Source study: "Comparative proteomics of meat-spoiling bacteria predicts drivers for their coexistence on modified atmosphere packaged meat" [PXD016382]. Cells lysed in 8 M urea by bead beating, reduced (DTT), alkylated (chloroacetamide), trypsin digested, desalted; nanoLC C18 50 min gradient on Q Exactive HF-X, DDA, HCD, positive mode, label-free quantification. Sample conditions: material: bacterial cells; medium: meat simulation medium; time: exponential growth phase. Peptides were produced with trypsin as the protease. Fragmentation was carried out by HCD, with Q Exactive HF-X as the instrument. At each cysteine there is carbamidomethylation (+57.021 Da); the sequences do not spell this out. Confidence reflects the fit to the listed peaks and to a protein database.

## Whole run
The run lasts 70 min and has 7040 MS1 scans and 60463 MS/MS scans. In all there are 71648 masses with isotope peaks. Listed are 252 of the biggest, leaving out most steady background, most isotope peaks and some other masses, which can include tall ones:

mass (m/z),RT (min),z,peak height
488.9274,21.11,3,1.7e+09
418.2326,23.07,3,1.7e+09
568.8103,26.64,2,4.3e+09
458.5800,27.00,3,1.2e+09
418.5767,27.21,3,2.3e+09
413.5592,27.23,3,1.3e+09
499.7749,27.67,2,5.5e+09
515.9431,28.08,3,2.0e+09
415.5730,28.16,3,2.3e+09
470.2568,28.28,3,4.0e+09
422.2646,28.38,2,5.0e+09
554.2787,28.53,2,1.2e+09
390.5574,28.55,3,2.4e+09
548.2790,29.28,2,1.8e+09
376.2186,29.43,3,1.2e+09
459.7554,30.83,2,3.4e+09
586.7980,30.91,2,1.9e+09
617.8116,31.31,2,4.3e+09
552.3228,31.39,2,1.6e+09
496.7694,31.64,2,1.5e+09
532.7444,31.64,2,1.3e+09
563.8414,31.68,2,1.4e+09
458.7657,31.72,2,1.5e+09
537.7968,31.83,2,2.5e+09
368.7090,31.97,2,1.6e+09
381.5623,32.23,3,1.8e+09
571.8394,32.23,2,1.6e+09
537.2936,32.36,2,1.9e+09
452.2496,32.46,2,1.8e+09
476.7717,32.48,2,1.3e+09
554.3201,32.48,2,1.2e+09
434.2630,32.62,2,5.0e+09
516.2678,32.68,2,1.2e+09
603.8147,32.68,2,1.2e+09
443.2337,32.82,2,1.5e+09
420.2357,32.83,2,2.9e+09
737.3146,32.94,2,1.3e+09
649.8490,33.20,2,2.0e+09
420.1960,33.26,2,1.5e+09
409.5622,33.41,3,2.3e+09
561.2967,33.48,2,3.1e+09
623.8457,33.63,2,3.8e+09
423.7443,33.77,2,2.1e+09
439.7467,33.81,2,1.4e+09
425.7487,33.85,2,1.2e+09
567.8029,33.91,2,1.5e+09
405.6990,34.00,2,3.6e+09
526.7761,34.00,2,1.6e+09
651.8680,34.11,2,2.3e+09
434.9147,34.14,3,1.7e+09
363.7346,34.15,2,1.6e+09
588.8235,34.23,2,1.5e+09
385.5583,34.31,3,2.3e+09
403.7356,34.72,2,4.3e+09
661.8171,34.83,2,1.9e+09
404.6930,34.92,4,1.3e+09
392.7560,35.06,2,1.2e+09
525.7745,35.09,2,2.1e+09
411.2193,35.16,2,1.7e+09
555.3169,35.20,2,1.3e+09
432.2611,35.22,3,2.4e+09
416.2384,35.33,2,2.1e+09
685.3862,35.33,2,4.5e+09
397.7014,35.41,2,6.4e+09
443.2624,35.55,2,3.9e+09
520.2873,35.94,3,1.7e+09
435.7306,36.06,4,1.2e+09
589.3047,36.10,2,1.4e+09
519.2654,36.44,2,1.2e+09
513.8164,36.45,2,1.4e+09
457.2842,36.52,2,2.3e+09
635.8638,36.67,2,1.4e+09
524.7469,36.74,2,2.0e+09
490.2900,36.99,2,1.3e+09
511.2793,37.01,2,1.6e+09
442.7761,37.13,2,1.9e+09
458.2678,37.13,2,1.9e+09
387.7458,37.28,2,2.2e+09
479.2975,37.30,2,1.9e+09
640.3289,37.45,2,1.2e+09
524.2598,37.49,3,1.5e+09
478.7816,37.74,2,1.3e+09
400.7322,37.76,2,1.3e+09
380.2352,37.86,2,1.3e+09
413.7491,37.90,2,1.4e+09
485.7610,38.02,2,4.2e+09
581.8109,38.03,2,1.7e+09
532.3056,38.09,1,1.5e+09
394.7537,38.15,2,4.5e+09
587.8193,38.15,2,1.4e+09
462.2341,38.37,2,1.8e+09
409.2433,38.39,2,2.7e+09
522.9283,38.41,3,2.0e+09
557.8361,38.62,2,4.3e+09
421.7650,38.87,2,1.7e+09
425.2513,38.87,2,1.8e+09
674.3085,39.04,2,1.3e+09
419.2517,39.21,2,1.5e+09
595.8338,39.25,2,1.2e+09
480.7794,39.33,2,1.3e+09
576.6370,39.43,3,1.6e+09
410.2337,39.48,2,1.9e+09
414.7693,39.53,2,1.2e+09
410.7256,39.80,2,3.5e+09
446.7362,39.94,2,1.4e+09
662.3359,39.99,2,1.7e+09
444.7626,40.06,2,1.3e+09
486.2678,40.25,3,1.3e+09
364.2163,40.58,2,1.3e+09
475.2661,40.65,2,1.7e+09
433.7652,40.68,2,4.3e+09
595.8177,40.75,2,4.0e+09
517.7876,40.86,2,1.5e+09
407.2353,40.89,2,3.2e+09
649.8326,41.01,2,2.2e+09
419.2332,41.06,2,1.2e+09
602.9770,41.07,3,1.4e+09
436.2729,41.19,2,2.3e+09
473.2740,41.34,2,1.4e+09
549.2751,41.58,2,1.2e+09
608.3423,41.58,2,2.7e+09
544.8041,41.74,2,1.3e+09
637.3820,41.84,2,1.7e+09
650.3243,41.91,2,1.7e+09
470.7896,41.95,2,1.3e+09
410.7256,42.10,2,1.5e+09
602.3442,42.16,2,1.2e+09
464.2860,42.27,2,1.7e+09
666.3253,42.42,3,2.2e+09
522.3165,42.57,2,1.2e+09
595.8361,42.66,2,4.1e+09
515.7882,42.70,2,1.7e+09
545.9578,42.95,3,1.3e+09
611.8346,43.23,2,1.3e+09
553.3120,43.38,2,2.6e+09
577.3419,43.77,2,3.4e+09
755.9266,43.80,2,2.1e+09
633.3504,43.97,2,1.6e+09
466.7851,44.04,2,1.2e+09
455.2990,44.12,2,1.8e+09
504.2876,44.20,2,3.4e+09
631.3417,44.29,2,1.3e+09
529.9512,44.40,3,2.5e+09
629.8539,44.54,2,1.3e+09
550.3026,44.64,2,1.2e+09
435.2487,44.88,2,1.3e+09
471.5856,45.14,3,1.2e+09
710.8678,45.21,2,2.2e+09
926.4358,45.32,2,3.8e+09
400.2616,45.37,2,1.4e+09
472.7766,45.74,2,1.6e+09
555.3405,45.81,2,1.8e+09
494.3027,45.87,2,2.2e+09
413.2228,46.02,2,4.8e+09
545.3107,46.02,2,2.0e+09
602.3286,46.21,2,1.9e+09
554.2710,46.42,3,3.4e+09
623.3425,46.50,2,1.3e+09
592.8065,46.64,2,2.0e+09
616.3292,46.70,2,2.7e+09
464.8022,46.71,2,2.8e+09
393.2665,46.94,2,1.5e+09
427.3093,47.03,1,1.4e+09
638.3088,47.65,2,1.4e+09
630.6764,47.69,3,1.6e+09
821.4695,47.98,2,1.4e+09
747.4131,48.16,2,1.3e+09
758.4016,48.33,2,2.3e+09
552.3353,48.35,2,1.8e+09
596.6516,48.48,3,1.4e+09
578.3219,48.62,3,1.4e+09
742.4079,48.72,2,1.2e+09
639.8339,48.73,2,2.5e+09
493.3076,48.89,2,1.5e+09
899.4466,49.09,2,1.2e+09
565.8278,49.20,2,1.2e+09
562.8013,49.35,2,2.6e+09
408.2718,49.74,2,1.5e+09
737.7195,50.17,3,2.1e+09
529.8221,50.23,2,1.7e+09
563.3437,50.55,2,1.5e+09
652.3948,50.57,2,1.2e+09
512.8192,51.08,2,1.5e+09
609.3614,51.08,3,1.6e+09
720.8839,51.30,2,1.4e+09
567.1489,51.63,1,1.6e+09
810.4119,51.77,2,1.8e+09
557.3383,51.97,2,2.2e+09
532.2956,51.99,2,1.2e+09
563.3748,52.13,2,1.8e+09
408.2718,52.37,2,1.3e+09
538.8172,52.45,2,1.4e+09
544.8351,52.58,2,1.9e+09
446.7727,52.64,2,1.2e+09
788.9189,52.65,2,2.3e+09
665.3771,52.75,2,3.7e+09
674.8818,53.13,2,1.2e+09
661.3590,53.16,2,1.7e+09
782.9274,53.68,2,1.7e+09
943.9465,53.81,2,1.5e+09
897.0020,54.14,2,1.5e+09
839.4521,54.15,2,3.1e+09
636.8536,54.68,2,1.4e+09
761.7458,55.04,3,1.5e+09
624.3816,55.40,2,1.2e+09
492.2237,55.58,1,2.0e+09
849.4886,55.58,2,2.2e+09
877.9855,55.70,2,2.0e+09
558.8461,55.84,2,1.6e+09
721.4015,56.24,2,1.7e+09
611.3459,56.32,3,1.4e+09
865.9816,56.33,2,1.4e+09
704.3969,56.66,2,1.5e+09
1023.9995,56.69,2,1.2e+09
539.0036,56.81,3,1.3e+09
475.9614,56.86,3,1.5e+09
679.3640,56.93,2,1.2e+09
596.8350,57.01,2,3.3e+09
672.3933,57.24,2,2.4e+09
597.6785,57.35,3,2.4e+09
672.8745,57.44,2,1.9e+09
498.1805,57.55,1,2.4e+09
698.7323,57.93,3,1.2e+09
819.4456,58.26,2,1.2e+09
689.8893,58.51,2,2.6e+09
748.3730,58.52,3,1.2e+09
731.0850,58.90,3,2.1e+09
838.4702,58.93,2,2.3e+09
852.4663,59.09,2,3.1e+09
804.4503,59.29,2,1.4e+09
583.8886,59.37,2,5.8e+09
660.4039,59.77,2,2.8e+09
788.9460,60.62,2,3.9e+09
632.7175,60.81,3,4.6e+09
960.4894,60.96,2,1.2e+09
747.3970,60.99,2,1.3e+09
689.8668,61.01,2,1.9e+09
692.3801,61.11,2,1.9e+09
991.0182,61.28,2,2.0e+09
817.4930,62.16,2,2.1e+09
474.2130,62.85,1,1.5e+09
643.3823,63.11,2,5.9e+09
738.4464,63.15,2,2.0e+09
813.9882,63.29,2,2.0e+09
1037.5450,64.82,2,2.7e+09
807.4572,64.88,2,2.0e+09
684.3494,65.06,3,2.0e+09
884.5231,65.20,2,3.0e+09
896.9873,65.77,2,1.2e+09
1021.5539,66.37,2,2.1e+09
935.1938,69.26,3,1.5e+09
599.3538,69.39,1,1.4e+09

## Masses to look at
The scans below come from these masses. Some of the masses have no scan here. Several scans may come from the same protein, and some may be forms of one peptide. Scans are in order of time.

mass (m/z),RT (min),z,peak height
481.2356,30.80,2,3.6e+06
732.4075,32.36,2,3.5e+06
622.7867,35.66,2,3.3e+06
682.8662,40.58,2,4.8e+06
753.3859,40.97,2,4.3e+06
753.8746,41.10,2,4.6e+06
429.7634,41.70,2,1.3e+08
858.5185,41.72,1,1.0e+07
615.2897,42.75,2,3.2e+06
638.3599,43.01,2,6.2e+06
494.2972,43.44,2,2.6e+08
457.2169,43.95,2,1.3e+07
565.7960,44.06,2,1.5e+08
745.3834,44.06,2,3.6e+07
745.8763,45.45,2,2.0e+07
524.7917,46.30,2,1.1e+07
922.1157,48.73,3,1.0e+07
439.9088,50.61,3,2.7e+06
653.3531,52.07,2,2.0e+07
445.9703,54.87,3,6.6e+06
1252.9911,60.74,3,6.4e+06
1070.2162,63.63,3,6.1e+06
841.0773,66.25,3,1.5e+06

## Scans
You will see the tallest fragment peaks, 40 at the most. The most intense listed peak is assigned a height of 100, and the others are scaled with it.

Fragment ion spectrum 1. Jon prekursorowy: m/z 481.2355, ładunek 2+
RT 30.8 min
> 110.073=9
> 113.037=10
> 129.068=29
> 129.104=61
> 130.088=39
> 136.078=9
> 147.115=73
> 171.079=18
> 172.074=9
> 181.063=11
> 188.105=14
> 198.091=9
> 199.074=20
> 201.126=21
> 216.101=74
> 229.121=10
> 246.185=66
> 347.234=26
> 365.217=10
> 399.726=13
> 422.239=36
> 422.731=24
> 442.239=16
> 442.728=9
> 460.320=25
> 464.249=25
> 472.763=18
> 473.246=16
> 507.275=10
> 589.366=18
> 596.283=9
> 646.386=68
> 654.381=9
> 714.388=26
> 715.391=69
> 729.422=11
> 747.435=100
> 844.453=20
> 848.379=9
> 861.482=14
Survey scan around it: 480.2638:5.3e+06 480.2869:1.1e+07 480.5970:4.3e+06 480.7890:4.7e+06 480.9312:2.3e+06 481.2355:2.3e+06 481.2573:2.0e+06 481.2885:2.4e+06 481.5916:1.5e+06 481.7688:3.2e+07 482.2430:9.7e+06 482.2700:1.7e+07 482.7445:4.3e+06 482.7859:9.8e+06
Match: LDDADLDGK
How sure: very likely, 90%
Source protein: MucBP domain-containing protein (KII88_09720, A0AB35G2A7, Leuconostoc gelidum)
Peaks accounted for:
y1: 147.115
y8: 848.379
b2: 229.121
y1-NH3: 130.088
a2: 201.126

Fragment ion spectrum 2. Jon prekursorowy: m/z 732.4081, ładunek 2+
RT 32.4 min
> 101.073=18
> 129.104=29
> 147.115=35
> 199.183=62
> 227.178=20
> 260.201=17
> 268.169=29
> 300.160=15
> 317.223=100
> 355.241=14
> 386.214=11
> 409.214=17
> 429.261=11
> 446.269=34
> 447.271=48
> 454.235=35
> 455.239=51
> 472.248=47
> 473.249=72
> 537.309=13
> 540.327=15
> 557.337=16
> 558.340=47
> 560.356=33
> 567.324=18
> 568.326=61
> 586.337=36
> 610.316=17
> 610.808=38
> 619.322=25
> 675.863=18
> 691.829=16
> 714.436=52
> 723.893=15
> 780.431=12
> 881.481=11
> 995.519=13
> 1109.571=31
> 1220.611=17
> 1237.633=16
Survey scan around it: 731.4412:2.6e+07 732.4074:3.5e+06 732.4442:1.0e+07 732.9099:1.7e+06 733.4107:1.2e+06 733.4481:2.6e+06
Match: IIQNNTSGVKFDK
How sure: near certain, 99%
Source protein: Potassium-transporting ATPase KdpC subunit (kdpC, A0A1D2KLK2)
Peaks accounted for:
y1: 147.115
y3: 409.214
y4: 537.309
y7: 780.431
y8: 881.481
y9: 995.519
y10: 1109.571
y11: 1237.633
y11 2+: 619.322
y12 2+: 675.863
b2: 227.178
b3: 355.241
y1-H2O: 129.104
y11-NH3: 1220.611
y11-H2O 2+: 610.316
y11-NH3 2+: 610.808
a2: 199.183
parent-NH3 2+: 723.893
imm Q: 101.073

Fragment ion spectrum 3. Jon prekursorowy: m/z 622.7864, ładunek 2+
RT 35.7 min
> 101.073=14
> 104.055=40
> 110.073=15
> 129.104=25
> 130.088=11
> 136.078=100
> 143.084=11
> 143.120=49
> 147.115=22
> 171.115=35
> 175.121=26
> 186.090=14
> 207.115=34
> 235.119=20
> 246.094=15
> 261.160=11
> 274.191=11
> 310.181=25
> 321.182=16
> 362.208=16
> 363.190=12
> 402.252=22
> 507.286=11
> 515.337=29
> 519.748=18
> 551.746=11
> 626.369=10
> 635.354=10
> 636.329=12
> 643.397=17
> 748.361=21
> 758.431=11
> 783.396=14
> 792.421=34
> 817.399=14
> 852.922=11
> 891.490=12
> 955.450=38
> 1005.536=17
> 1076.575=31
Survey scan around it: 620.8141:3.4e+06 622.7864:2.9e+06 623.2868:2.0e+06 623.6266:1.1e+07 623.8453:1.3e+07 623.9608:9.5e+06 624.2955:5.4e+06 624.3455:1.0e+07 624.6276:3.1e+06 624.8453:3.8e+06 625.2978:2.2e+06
Match: AAM(ox)GDFDSLSSK
How sure: near certain, 99%
Source protein: Thiamine diphosphokinase (thiN, A0A2X0QB13)
Peaks accounted for:
y1: 147.115
y3: 321.182
y6: 636.329
y7: 783.396
y9: 955.450
y10 2+: 551.746
b2: 143.084
y1-H2O: 129.104
y1-NH3: 130.088
y10-CH4SO 2+: 519.748
imm M: 104.055
Probable co-eluting peptide: MNQPHEEMNDQLQVR (3+), giving y1 175.121, b2 246.094, y2 274.191, y3 402.252, y4 515.337, y5 643.397, y6 758.431

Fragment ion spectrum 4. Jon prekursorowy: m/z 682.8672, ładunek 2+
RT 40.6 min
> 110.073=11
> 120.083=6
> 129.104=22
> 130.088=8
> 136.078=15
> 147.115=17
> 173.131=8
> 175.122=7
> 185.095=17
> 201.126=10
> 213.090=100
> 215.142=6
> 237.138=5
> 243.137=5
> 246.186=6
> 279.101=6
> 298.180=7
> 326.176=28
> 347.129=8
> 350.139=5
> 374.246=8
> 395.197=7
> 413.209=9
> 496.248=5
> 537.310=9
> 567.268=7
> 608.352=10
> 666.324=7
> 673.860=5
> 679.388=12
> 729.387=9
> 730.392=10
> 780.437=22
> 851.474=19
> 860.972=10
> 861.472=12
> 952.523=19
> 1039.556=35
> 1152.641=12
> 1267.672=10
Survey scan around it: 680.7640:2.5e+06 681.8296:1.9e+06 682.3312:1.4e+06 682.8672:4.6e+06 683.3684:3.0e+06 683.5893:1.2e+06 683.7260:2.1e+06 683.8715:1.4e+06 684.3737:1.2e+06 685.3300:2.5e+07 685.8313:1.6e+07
Match: PDISTATAAYQVK
How sure: near certain, 99%
Source protein: Potassium-transporting ATPase KdpC subunit (kdpC, A0A1D2KLK2)
Peaks accounted for:
y1: 147.115
y2: 246.186
y3: 374.246
y4: 537.310
y5: 608.352
y6: 679.388
y7: 780.437
y8: 851.474
y9: 952.523
y10: 1039.556
y11: 1152.641
y12: 1267.672
b2: 213.090
b3: 326.176
b4: 413.209
y1-H2O: 129.104
y1-NH3: 130.088
b4-H2O: 395.197
b5-H2O: 496.248
a2: 185.095
a3: 298.180
parent-H2O 2+: 673.860
int IS-CO: 173.131
int IS: 201.126
imm Y: 136.078

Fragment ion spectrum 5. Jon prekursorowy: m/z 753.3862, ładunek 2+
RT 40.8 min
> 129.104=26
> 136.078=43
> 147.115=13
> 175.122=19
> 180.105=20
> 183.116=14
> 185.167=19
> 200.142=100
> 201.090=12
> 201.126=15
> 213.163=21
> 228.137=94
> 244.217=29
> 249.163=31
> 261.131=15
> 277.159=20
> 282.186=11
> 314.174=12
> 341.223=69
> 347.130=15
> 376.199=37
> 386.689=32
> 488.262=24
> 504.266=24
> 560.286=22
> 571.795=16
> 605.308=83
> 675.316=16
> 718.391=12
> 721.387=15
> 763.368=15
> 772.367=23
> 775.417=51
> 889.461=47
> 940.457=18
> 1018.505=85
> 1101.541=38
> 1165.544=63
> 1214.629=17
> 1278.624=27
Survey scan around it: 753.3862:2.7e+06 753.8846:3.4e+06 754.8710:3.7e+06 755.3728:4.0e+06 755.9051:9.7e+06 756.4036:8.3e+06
Match: NLLM(ox)ENGITQSNR
How sure: near certain, 99%
Source protein: Ethanolamine utilization protein EutQ (eutQ, A0A1D2KQP0)
Peaks accounted for:
y1: 175.122
y3: 376.199
y5: 605.308
y6: 718.391
y7: 775.417
y8: 889.461
y9: 1018.505
y10: 1165.544
y11: 1278.624
b2: 228.137
b3: 341.223
b4: 488.262
y10-CH4SO: 1101.541
y11-CH4SO: 1214.629
a2: 200.142
parent-CH4SO 2+: 721.387
int LM(ox): 261.131

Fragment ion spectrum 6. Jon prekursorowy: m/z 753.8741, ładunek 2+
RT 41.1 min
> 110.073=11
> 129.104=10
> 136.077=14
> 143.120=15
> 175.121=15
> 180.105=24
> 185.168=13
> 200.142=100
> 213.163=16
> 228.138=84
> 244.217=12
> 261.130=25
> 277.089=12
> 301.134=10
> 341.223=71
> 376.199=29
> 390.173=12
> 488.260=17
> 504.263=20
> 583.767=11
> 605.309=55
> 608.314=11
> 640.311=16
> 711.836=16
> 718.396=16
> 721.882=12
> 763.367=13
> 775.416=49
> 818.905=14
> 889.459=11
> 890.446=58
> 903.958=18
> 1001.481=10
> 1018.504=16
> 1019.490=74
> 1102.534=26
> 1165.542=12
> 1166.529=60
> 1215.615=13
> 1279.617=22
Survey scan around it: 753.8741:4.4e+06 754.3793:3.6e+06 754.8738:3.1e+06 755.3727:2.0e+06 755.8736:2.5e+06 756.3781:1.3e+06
Against scan 5, this peptide measures about 0.98 Da heavier. Recurring here: scan 5's b2, b3, b4, y1, y3, y5, y6 and y7. Moved by the same mass: scan 5's y8 to 890.446, y9 to 1019.490, y10 to 1166.529, y11 to 1279.617.
Match: NLLM(ox)EN(deam)GITQSNR
How sure: near certain, 99%
Source protein: Ethanolamine utilization protein EutQ (eutQ, A0A1D2KQP0)
Peaks accounted for:
y1: 175.121
y3: 376.199
y4: 504.263
y5: 605.309
y6: 718.396
y7: 775.416
y8: 890.446
y9: 1019.490
y10: 1166.529
y10 2+: 583.767
y11: 1279.617
y11 2+: 640.311
b2: 228.138
b3: 341.223
b4: 488.260
y9-H2O: 1001.481
y10-CH4SO: 1102.534
y11-CH4SO: 1215.615
y11-CH4SO 2+: 608.314
a2: 200.142
int LM(ox): 261.130
int M(ox)E: 277.089
int LM(ox)E: 390.173

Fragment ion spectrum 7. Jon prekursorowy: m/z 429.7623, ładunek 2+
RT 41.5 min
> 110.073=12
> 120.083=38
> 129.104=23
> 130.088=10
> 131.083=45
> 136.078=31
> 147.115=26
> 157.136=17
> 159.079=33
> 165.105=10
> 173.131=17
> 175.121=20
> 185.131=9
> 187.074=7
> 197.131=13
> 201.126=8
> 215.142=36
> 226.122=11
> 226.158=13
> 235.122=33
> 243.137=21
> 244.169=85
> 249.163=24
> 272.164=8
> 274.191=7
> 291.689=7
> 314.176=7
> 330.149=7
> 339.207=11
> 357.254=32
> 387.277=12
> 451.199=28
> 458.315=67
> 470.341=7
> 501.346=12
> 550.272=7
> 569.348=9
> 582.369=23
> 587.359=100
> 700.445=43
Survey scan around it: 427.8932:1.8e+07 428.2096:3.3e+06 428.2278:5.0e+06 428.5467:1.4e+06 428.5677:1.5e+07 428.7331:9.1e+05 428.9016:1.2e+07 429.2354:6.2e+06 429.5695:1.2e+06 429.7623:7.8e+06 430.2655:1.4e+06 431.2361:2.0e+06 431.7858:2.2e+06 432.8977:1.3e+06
Match: SAIEAIVR
How sure: near certain, 99%
Source protein: Ethanolamine utilization protein EutQ (eutQ, A0A1D2KQP0)
Peaks accounted for:
y1: 175.121
y2: 274.191
y3: 387.277
y4: 458.315
y5: 587.359
y6: 700.445
b2: 159.079
b3: 272.164
y5-H2O: 569.348
a2: 131.083
a3: 244.169
int AI-CO: 157.136
int AI: 185.131
int IE-CO: 215.142
int IE: 243.137
int AIE: 314.176

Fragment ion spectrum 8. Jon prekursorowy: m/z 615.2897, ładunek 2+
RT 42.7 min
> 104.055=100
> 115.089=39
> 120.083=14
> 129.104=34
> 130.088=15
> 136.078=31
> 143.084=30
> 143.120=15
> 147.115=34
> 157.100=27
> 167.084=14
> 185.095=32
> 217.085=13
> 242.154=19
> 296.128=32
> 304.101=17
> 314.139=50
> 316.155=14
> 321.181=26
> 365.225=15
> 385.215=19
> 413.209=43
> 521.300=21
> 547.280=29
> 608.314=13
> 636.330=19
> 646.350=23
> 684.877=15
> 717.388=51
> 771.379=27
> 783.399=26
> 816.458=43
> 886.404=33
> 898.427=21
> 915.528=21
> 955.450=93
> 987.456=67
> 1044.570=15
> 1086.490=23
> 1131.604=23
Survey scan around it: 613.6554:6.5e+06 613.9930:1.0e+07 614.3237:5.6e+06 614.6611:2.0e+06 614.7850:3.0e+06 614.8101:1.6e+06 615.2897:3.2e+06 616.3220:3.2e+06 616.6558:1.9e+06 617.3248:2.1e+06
Match: AAMGDFDSLSSK as its M+1 isotope
How sure: near certain, 99%
Source protein: Thiamine diphosphokinase (thiN, A0A2X0QB13)
Peaks accounted for:
y1: 147.115
y3: 321.181
y5: 521.300
y6: 636.330
y7: 783.399
y8: 898.427
y9: 955.450
y10: 1086.490
b2: 143.084
y1-H2O: 129.104
y1-NH3: 130.088
a2: 115.089
int MGD: 304.101
int DSL: 316.155
imm M: 104.055
imm F: 120.083

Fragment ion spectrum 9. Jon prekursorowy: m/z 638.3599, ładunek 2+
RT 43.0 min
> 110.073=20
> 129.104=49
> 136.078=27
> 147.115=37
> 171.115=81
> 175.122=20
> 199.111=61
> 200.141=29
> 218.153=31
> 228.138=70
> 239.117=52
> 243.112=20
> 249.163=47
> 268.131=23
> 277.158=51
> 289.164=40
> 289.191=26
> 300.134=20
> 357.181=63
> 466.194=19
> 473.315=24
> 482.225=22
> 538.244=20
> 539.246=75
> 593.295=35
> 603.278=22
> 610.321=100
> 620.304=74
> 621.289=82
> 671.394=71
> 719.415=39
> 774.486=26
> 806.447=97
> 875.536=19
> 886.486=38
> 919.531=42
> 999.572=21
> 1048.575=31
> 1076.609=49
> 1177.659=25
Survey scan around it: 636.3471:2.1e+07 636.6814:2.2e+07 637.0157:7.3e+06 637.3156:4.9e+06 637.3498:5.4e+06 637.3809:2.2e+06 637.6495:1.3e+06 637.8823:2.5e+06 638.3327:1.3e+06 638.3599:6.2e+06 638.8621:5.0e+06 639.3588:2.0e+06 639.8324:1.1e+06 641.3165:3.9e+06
Match: LNELSSTGVLSR
How sure: very likely, 90%
Source protein: AI-2E family transporter (yubA, A0A1D2L8B7)
Peaks accounted for:
y1: 175.122
y7: 719.415
y8: 806.447
y9: 919.531
y10: 1048.575
b2: 228.138
b3: 357.181
a2: 200.141

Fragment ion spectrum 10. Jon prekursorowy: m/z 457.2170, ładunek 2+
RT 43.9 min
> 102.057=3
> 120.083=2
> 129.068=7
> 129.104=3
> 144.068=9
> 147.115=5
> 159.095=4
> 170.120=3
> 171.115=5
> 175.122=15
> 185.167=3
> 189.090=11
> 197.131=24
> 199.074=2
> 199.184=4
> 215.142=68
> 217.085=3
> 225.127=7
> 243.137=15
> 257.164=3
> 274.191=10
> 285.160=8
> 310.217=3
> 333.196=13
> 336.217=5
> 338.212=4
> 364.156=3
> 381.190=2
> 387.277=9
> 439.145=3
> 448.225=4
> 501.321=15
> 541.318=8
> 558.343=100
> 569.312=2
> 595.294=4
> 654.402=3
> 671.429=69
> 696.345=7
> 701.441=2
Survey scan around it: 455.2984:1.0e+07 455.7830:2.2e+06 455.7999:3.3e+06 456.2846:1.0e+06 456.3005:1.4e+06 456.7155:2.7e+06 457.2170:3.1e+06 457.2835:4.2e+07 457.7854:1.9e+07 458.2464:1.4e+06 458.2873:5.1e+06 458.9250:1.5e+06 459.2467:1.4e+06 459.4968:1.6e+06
Match: DTTFDWK as its M+1 isotope
How sure: very likely, 85%
Source protein: Ethanolamine utilization protein EutQ (eutQ, A0A1D2KQP0)
Peaks accounted for:
y1: 147.115
y2: 333.196
y3: 448.225
y4: 595.294
y5: 696.345
b2: 217.085
y1-H2O: 129.104
b2-H2O: 199.074
a2: 189.090
imm F: 120.083
imm W: 159.095

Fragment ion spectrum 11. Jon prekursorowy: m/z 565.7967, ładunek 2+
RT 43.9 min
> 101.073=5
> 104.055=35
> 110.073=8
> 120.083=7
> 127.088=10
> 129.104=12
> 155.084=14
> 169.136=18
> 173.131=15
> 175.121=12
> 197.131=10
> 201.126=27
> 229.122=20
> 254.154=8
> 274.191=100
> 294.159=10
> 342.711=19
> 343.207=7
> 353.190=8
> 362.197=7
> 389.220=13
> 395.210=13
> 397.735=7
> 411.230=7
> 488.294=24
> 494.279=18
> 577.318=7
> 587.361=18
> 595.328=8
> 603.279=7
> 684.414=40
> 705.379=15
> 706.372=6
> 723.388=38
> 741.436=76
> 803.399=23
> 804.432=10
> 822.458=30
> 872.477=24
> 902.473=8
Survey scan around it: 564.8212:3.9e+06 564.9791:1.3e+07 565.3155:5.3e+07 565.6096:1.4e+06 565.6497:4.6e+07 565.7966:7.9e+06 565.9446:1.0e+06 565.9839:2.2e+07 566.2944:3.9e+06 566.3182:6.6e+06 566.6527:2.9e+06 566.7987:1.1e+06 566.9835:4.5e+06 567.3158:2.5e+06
Match: DLVSLDESPR
How sure: very likely, 90%
Source protein: Ethanolamine utilization protein EutQ (eutQ, A0A1D2KQP0)
Peaks accounted for:
y1: 175.121
y5: 603.279
y7: 803.399
y8: 902.473
b2: 229.122
a2: 201.126
Probable co-eluting peptide: TVGHVTQVMGPVVDVR (3+), giving y2 274.191, y3 389.220, b4 395.210, b5 494.279, y5 587.361, b6 595.328, y6 684.414, b7 723.388, y7 741.436, b8 822.458, y8 872.477

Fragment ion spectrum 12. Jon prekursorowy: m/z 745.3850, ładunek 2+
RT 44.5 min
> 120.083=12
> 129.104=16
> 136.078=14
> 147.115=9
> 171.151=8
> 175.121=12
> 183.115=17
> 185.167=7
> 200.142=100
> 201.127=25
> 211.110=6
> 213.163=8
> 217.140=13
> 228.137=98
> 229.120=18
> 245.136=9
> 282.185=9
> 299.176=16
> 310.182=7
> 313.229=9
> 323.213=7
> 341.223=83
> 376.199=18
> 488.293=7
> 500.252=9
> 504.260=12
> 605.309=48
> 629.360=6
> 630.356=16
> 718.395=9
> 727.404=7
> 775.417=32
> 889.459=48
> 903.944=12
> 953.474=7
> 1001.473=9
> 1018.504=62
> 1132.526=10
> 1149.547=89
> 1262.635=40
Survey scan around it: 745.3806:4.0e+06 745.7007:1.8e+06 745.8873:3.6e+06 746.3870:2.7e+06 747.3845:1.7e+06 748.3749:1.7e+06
Relative to scan 5, this peptide measures about 16.00 Da lighter. The peaks in common include that scan's b3, y1, y3, y5, y6, y7, y8 and y9. Shifted by that mass: scan 5's y10 to 1149.547, y11 to 1262.635.
Match: NLLMENGITQSNR
How sure: near certain, 99%
Source protein: Ethanolamine utilization protein EutQ (eutQ, A0A1D2KQP0)
Peaks accounted for:
y1: 175.121
y3: 376.199
y4: 504.260
y5: 605.309
y6: 718.395
y7: 775.417
y8: 889.459
y9: 1018.504
y10: 1149.547
y11: 1262.635
b2: 228.137
b3: 341.223
y9-NH3: 1001.473
y10-NH3: 1132.526
b2-NH3: 211.110
b3-H2O: 323.213
a2: 200.142
a3: 313.229
int LM-CO: 217.140
int LM: 245.136

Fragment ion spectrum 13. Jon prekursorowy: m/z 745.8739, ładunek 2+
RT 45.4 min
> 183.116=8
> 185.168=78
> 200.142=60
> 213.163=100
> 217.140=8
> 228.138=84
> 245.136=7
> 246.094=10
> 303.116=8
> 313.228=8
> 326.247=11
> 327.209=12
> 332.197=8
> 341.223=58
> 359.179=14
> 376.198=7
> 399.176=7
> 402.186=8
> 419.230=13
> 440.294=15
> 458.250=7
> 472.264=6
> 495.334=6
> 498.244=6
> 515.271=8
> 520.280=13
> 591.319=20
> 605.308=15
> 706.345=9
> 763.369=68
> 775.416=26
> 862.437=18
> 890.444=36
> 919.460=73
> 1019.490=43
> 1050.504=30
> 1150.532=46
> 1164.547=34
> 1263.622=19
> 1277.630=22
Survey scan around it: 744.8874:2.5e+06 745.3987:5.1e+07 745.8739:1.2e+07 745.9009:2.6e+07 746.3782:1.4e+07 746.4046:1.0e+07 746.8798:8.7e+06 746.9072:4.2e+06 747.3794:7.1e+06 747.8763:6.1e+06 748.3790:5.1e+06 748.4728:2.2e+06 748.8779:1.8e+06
Against scan 12, the neutral mass is about 0.98 Da heavier. Recurring here: scan 12's b2, b3, y3, y5 and y7. Moved by the same mass: that scan's y8 to 890.444, y9 to 1019.490, y10 to 1150.532, y11 to 1263.622.
Match: NLLMEN(deam)GITQSNR
How sure: near certain, 99%
Source protein: Ethanolamine utilization protein EutQ (eutQ, A0A1D2KQP0)
Peaks accounted for:
y3: 376.198
y5: 605.308
y7: 775.416
y8: 890.444
y9: 1019.490
y10: 1150.532
y11: 1263.622
b2: 228.138
b3: 341.223
b4: 472.264
a2: 200.142
a3: 313.228

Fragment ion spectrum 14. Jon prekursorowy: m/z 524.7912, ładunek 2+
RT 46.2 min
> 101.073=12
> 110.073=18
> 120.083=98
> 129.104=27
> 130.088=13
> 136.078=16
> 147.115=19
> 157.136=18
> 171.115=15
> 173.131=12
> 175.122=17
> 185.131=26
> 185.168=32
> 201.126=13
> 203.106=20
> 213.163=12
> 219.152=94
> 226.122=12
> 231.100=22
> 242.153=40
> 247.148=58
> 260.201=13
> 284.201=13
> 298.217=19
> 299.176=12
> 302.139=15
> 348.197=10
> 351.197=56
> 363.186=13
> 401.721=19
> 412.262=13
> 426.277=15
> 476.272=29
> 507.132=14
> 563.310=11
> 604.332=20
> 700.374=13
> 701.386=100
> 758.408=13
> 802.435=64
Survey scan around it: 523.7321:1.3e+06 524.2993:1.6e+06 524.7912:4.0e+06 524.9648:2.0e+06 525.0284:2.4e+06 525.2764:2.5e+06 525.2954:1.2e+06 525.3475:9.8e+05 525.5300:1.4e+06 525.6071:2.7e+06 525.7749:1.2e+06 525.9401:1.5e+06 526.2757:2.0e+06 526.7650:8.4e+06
Match: FVTPQIMGR
How sure: near certain, 99%
Source protein: AI-2E family transporter (yubA, A0A1D2L8B7)
Peaks accounted for:
y1: 175.122
y3: 363.186
y4: 476.272
y5: 604.332
y6: 701.386
y6 2+: 351.197
y7: 802.435
y7 2+: 401.721
b2: 247.148
b3: 348.197
a2: 219.152
int VT-CO: 173.131
int VT: 201.126
int PQ: 226.122
int QI: 242.153
imm Q: 101.073
imm F: 120.083

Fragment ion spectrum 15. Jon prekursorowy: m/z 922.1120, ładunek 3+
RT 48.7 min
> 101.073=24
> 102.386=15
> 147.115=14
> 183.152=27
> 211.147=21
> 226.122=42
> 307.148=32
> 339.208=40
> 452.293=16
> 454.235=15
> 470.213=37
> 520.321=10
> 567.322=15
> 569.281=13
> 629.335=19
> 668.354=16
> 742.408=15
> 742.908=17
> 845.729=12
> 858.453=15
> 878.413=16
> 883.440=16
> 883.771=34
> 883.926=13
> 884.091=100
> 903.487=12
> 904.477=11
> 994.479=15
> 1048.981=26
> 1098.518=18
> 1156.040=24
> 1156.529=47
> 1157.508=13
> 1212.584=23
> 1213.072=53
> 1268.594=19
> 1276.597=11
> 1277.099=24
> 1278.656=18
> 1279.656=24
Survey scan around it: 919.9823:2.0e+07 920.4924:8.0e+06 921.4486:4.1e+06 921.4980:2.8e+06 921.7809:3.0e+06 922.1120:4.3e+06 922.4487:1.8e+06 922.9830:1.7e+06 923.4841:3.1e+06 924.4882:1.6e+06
Match: LPQLDVSEDDRLDTGNPNDVVYCK as its M+2 isotope
How sure: likely, 80%
Other contenders: LPQLDVSEDDRLDTGN(deam)PNDVVYCK as its M+1 isotope, long shot, 5%
The extra dalton could be deamidation or an isotope peak.
Source protein: Ethanolamine utilization protein EutQ (eutQ, A0A1D2KQP0)
Peaks accounted for (first sequence):
y1: 147.115
y2: 307.148
y3: 470.213
y4: 569.281
y5: 668.354
y8: 994.479
y18 2+: 1048.981
y19 2+: 1098.518
y22 2+: 1276.597
b2: 211.147
b3: 339.208
b4: 452.293
b5: 567.322
a2: 183.152
int PQLD: 454.235
imm Q: 101.073
y22 2+ isotope: 1277.099

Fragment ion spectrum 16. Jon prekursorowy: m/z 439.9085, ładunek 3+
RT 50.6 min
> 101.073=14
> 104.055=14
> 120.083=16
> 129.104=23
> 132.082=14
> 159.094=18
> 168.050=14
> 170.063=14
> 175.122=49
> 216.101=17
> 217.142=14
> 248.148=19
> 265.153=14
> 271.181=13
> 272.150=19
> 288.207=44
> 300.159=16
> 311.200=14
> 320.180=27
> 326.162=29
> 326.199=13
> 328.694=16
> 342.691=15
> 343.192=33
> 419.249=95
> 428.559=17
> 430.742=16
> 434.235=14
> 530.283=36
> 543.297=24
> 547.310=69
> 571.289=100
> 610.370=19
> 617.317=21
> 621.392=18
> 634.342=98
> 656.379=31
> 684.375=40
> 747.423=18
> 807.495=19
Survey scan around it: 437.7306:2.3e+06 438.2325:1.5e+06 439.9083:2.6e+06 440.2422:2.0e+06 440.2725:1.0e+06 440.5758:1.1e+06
Match: WRPMLSQMLR
How sure: near certain, 99%
Source protein: AI-2E family transporter (yubA, A0A1D2L8B7)
Peaks accounted for:
y1: 175.122
y2: 288.207
y3: 419.249
y4: 547.310
y5: 634.342
y6: 747.423
b2: 343.192
b4: 571.289
b5: 684.375
b5 2+: 342.691
y2-NH3: 271.181
y4-NH3: 530.283
y5-NH3: 617.317
b2-NH3: 326.162
a4: 543.297
a5: 656.379
parent-NH3 3+: 434.235
int SQ: 216.101
imm Q: 101.073
imm M: 104.055
imm W: 159.094

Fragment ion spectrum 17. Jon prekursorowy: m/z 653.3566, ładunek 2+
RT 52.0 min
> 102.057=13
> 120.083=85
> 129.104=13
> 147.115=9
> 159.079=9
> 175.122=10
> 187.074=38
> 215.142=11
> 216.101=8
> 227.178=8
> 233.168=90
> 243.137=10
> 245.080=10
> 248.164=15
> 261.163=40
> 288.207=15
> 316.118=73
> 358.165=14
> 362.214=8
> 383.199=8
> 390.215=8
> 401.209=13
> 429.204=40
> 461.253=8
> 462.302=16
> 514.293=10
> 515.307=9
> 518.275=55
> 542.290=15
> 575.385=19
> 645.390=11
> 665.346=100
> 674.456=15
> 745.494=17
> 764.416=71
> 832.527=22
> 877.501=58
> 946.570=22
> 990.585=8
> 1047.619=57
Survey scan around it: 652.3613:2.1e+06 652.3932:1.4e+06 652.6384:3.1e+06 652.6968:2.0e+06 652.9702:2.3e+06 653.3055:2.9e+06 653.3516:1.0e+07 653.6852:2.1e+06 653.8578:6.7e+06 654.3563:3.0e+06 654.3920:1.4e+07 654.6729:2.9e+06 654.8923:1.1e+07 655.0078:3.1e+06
Match: ADEILVFGATGGR
How sure: near certain, 99%
Source protein: Thiamine diphosphokinase (thiN, A0A2X0QB13)
Peaks accounted for:
y1: 175.122
y4: 390.215
y5: 461.253
y6: 518.275
y7: 665.346
y8: 764.416
y9: 877.501
y10: 990.585
b2: 187.074
b3: 316.118
b4: 429.204
b5: 542.290
a2: 159.079
a4: 401.209
a5: 514.293
int EI-CO: 215.142
int TGG: 216.101
int IL: 227.178
int EI: 243.137
int DE: 245.080
int DEI: 358.165
imm E: 102.057
imm F: 120.083

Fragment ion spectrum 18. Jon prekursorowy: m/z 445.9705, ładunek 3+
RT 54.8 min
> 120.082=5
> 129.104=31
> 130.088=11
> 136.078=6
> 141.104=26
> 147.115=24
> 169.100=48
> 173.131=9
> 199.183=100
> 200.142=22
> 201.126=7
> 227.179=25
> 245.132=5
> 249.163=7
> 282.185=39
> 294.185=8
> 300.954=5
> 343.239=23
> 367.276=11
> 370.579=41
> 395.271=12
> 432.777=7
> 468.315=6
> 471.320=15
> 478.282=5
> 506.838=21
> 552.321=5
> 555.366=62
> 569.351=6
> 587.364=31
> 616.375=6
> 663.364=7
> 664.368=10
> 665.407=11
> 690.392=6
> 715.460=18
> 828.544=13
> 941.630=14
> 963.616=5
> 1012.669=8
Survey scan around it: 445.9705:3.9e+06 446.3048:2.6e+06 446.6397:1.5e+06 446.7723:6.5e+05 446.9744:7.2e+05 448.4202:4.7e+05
Match: LLPALIKPFPVK
How sure: near certain, 99%
Source protein: AI-2E family transporter (yubA, A0A1D2L8B7)
Peaks accounted for:
y1: 147.115
y3: 343.239
y5: 587.364
y5 2+: 294.185
y6: 715.460
y7: 828.544
y8: 941.630
y8 2+: 471.320
y9: 1012.669
y9 2+: 506.838
y10 2+: 555.366
y10 3+: 370.579
b2: 227.179
b4: 395.271
y1-H2O: 129.104
y1-NH3: 130.088
a2: 199.183
a4: 367.276
int PA-CO: 141.104
int PA: 169.100
int PF: 245.132
int LPA: 282.185
imm F: 120.082

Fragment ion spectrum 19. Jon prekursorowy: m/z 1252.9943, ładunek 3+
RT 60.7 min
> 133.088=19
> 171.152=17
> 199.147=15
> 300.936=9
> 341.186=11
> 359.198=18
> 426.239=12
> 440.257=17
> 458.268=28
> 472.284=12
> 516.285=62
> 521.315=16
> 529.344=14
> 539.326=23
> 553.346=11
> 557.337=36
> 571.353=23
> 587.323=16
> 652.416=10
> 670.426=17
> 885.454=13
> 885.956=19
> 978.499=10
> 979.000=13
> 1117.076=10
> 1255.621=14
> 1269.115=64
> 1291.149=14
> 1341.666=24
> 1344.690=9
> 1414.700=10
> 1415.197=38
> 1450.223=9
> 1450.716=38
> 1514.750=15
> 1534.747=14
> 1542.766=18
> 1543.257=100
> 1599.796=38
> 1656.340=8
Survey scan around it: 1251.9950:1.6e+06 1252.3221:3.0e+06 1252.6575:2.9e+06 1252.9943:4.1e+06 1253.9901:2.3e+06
Match: VVGSTLIGQAFTAN(deam)YYLWGRPDTGEAASQLAPNSAK as its M+2 isotope
How sure: very likely, 90%
Source protein: Potassium-transporting ATPase KdpC subunit (kdpC, A0A1D2KLK2)
Peaks accounted for:
y5: 516.285
y6: 587.323
y14: 1344.690
y18 2+: 885.454
y19 2+: 978.499
y23 2+: 1255.621
y24 2+: 1291.149
y25 2+: 1341.666
y26 2+: 1415.197
y27 2+: 1450.716
y28 2+: 1514.750
y29 2+: 1543.257
y30 2+: 1599.796
y31 2+: 1656.340
b2: 199.147
b6: 557.337
b7: 670.426
y29-NH3 2+: 1534.747
b5-H2O: 426.239
b6-H2O: 539.326
b7-H2O: 652.416
a2: 171.152
a6: 529.344
int GSTL: 359.198
y18 2+ isotope: 885.956
y19 2+ isotope: 979.000

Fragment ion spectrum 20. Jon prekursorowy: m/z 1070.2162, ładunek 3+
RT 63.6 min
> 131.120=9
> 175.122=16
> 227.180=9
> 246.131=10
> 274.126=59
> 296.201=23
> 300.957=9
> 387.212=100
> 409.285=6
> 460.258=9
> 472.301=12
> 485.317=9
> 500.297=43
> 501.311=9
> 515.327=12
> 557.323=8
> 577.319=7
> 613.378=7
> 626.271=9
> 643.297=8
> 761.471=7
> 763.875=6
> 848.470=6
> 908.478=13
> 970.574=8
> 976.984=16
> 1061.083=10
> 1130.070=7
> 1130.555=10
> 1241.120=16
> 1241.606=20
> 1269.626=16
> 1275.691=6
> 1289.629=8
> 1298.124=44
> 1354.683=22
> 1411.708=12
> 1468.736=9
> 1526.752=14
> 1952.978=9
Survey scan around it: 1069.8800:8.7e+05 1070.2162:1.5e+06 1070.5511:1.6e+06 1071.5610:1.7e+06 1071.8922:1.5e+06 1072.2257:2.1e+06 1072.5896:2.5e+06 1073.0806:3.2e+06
Match: ICLLLGGPMSNVPDLTPYKDDYWVGIDR as its M+1 isotope
How sure: very likely, 90%
Source protein: Thiamine diphosphokinase (thiN, A0A2X0QB13)
Peaks accounted for:
y1: 175.122
y4: 460.258
y7: 908.478
y12: 1526.752
y12 2+: 763.875
y16: 1952.978
y16 2+: 976.984
y21 2+: 1241.120
y22 2+: 1269.626
y23 2+: 1298.124
y24 2+: 1354.683
b2: 274.126
b3: 387.212
b4: 500.297
b5: 613.378
y23-NH3 2+: 1289.629
a2: 246.131
a4: 472.301
int LL: 227.180

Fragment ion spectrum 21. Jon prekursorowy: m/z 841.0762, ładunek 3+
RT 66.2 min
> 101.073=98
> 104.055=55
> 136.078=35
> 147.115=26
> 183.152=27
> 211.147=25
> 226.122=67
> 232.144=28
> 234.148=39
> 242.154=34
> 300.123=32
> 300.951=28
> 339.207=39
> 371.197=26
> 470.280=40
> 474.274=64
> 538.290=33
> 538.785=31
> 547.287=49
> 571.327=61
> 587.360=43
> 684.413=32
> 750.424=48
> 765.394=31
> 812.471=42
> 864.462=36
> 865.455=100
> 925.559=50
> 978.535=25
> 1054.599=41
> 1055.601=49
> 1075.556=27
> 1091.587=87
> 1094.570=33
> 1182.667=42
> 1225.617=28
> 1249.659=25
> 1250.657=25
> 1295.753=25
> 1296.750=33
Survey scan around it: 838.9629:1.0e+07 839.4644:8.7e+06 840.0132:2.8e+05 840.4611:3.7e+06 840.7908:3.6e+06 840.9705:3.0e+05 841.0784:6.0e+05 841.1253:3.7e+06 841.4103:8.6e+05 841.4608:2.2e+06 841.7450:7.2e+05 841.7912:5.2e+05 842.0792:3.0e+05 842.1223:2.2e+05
Match: DTTFDWKLEYDEIDYIIEGR
How sure: very likely, 90%
Source protein: Ethanolamine utilization protein EutQ (eutQ, A0A1D2KQP0)
Peaks accounted for:
y2: 232.144
y4: 474.274
y5: 587.360
y6: 750.424
y7: 865.455
y8: 978.535
b3-H2O: 300.123
imm Y: 136.078

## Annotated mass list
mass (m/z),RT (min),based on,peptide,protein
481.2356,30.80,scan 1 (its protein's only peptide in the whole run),LDDADLDGK,MucBP domain-containing protein (A0AB35G2A7) (rests on one peptide)
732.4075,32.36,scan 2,IIQNNTSGVKFDK,kdpC
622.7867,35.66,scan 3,AAM(ox)GDFDSLSSK,thiN
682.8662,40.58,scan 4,PDISTATAAYQVK,kdpC
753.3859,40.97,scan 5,NLLM(ox)ENGITQSNR,eutQ
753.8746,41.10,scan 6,NLLM(ox)EN(deam)GITQSNR,eutQ
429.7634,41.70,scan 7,SAIEAIVR,eutQ
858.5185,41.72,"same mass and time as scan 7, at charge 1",SAIEAIVR,eutQ
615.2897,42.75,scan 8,AAMGDFDSLSSK as its M+1 isotope,thiN
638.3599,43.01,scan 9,LNELSSTGVLSR,yubA
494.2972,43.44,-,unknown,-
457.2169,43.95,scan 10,DTTFDWK as its M+1 isotope,eutQ
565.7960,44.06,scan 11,DLVSLDESPR,eutQ
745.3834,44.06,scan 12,NLLMENGITQSNR,eutQ
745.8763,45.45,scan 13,NLLMEN(deam)GITQSNR,eutQ
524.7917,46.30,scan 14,FVTPQIMGR,yubA
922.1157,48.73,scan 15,LPQLDVSEDDRLDTGNPNDVVYCK as its M+2 isotope (uncertain),eutQ
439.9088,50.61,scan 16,WRPMLSQMLR,yubA
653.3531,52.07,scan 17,ADEILVFGATGGR,thiN
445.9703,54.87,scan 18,LLPALIKPFPVK,yubA
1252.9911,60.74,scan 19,VVGSTLIGQAFTAN(deam)YYLWGRPDTGEAASQLAPNSAK as its M+2 isotope,kdpC
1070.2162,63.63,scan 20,ICLLLGGPMSNVPDLTPYKDDYWVGIDR as its M+1 isotope,thiN
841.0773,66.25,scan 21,DTTFDWKLEYDEIDYIIEGR,eutQ

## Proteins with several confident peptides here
- Scans 2, 4 and 19: 3 peptides of Potassium-transporting ATPase KdpC subunit (kdpC, A0A1D2KLK2). These scans cover residues 57-92, 129-141 and 157-169 of its 191 residues.
- Scans 3, 8, 17 and 20: 3 peptides of Thiamine diphosphokinase (thiN, A0A2X0QB13). These scans cover residues 3-30, 44-55 and 91-103 of its 212 residues.
- Scans 5, 6, 7, 10, 11, 12, 13, 15 and 21: 6 peptides of Ethanolamine utilization protein EutQ (eutQ, A0A1D2KQP0). These scans cover residues 7-27, 39-72 and 82-101 of its 149 residues.
- Scans 9, 14, 16 and 18: 4 peptides of AI-2E family transporter (yubA, A0A1D2L8B7). These scans cover residues 128-139, 202-223 and 313-321 of its 380 residues.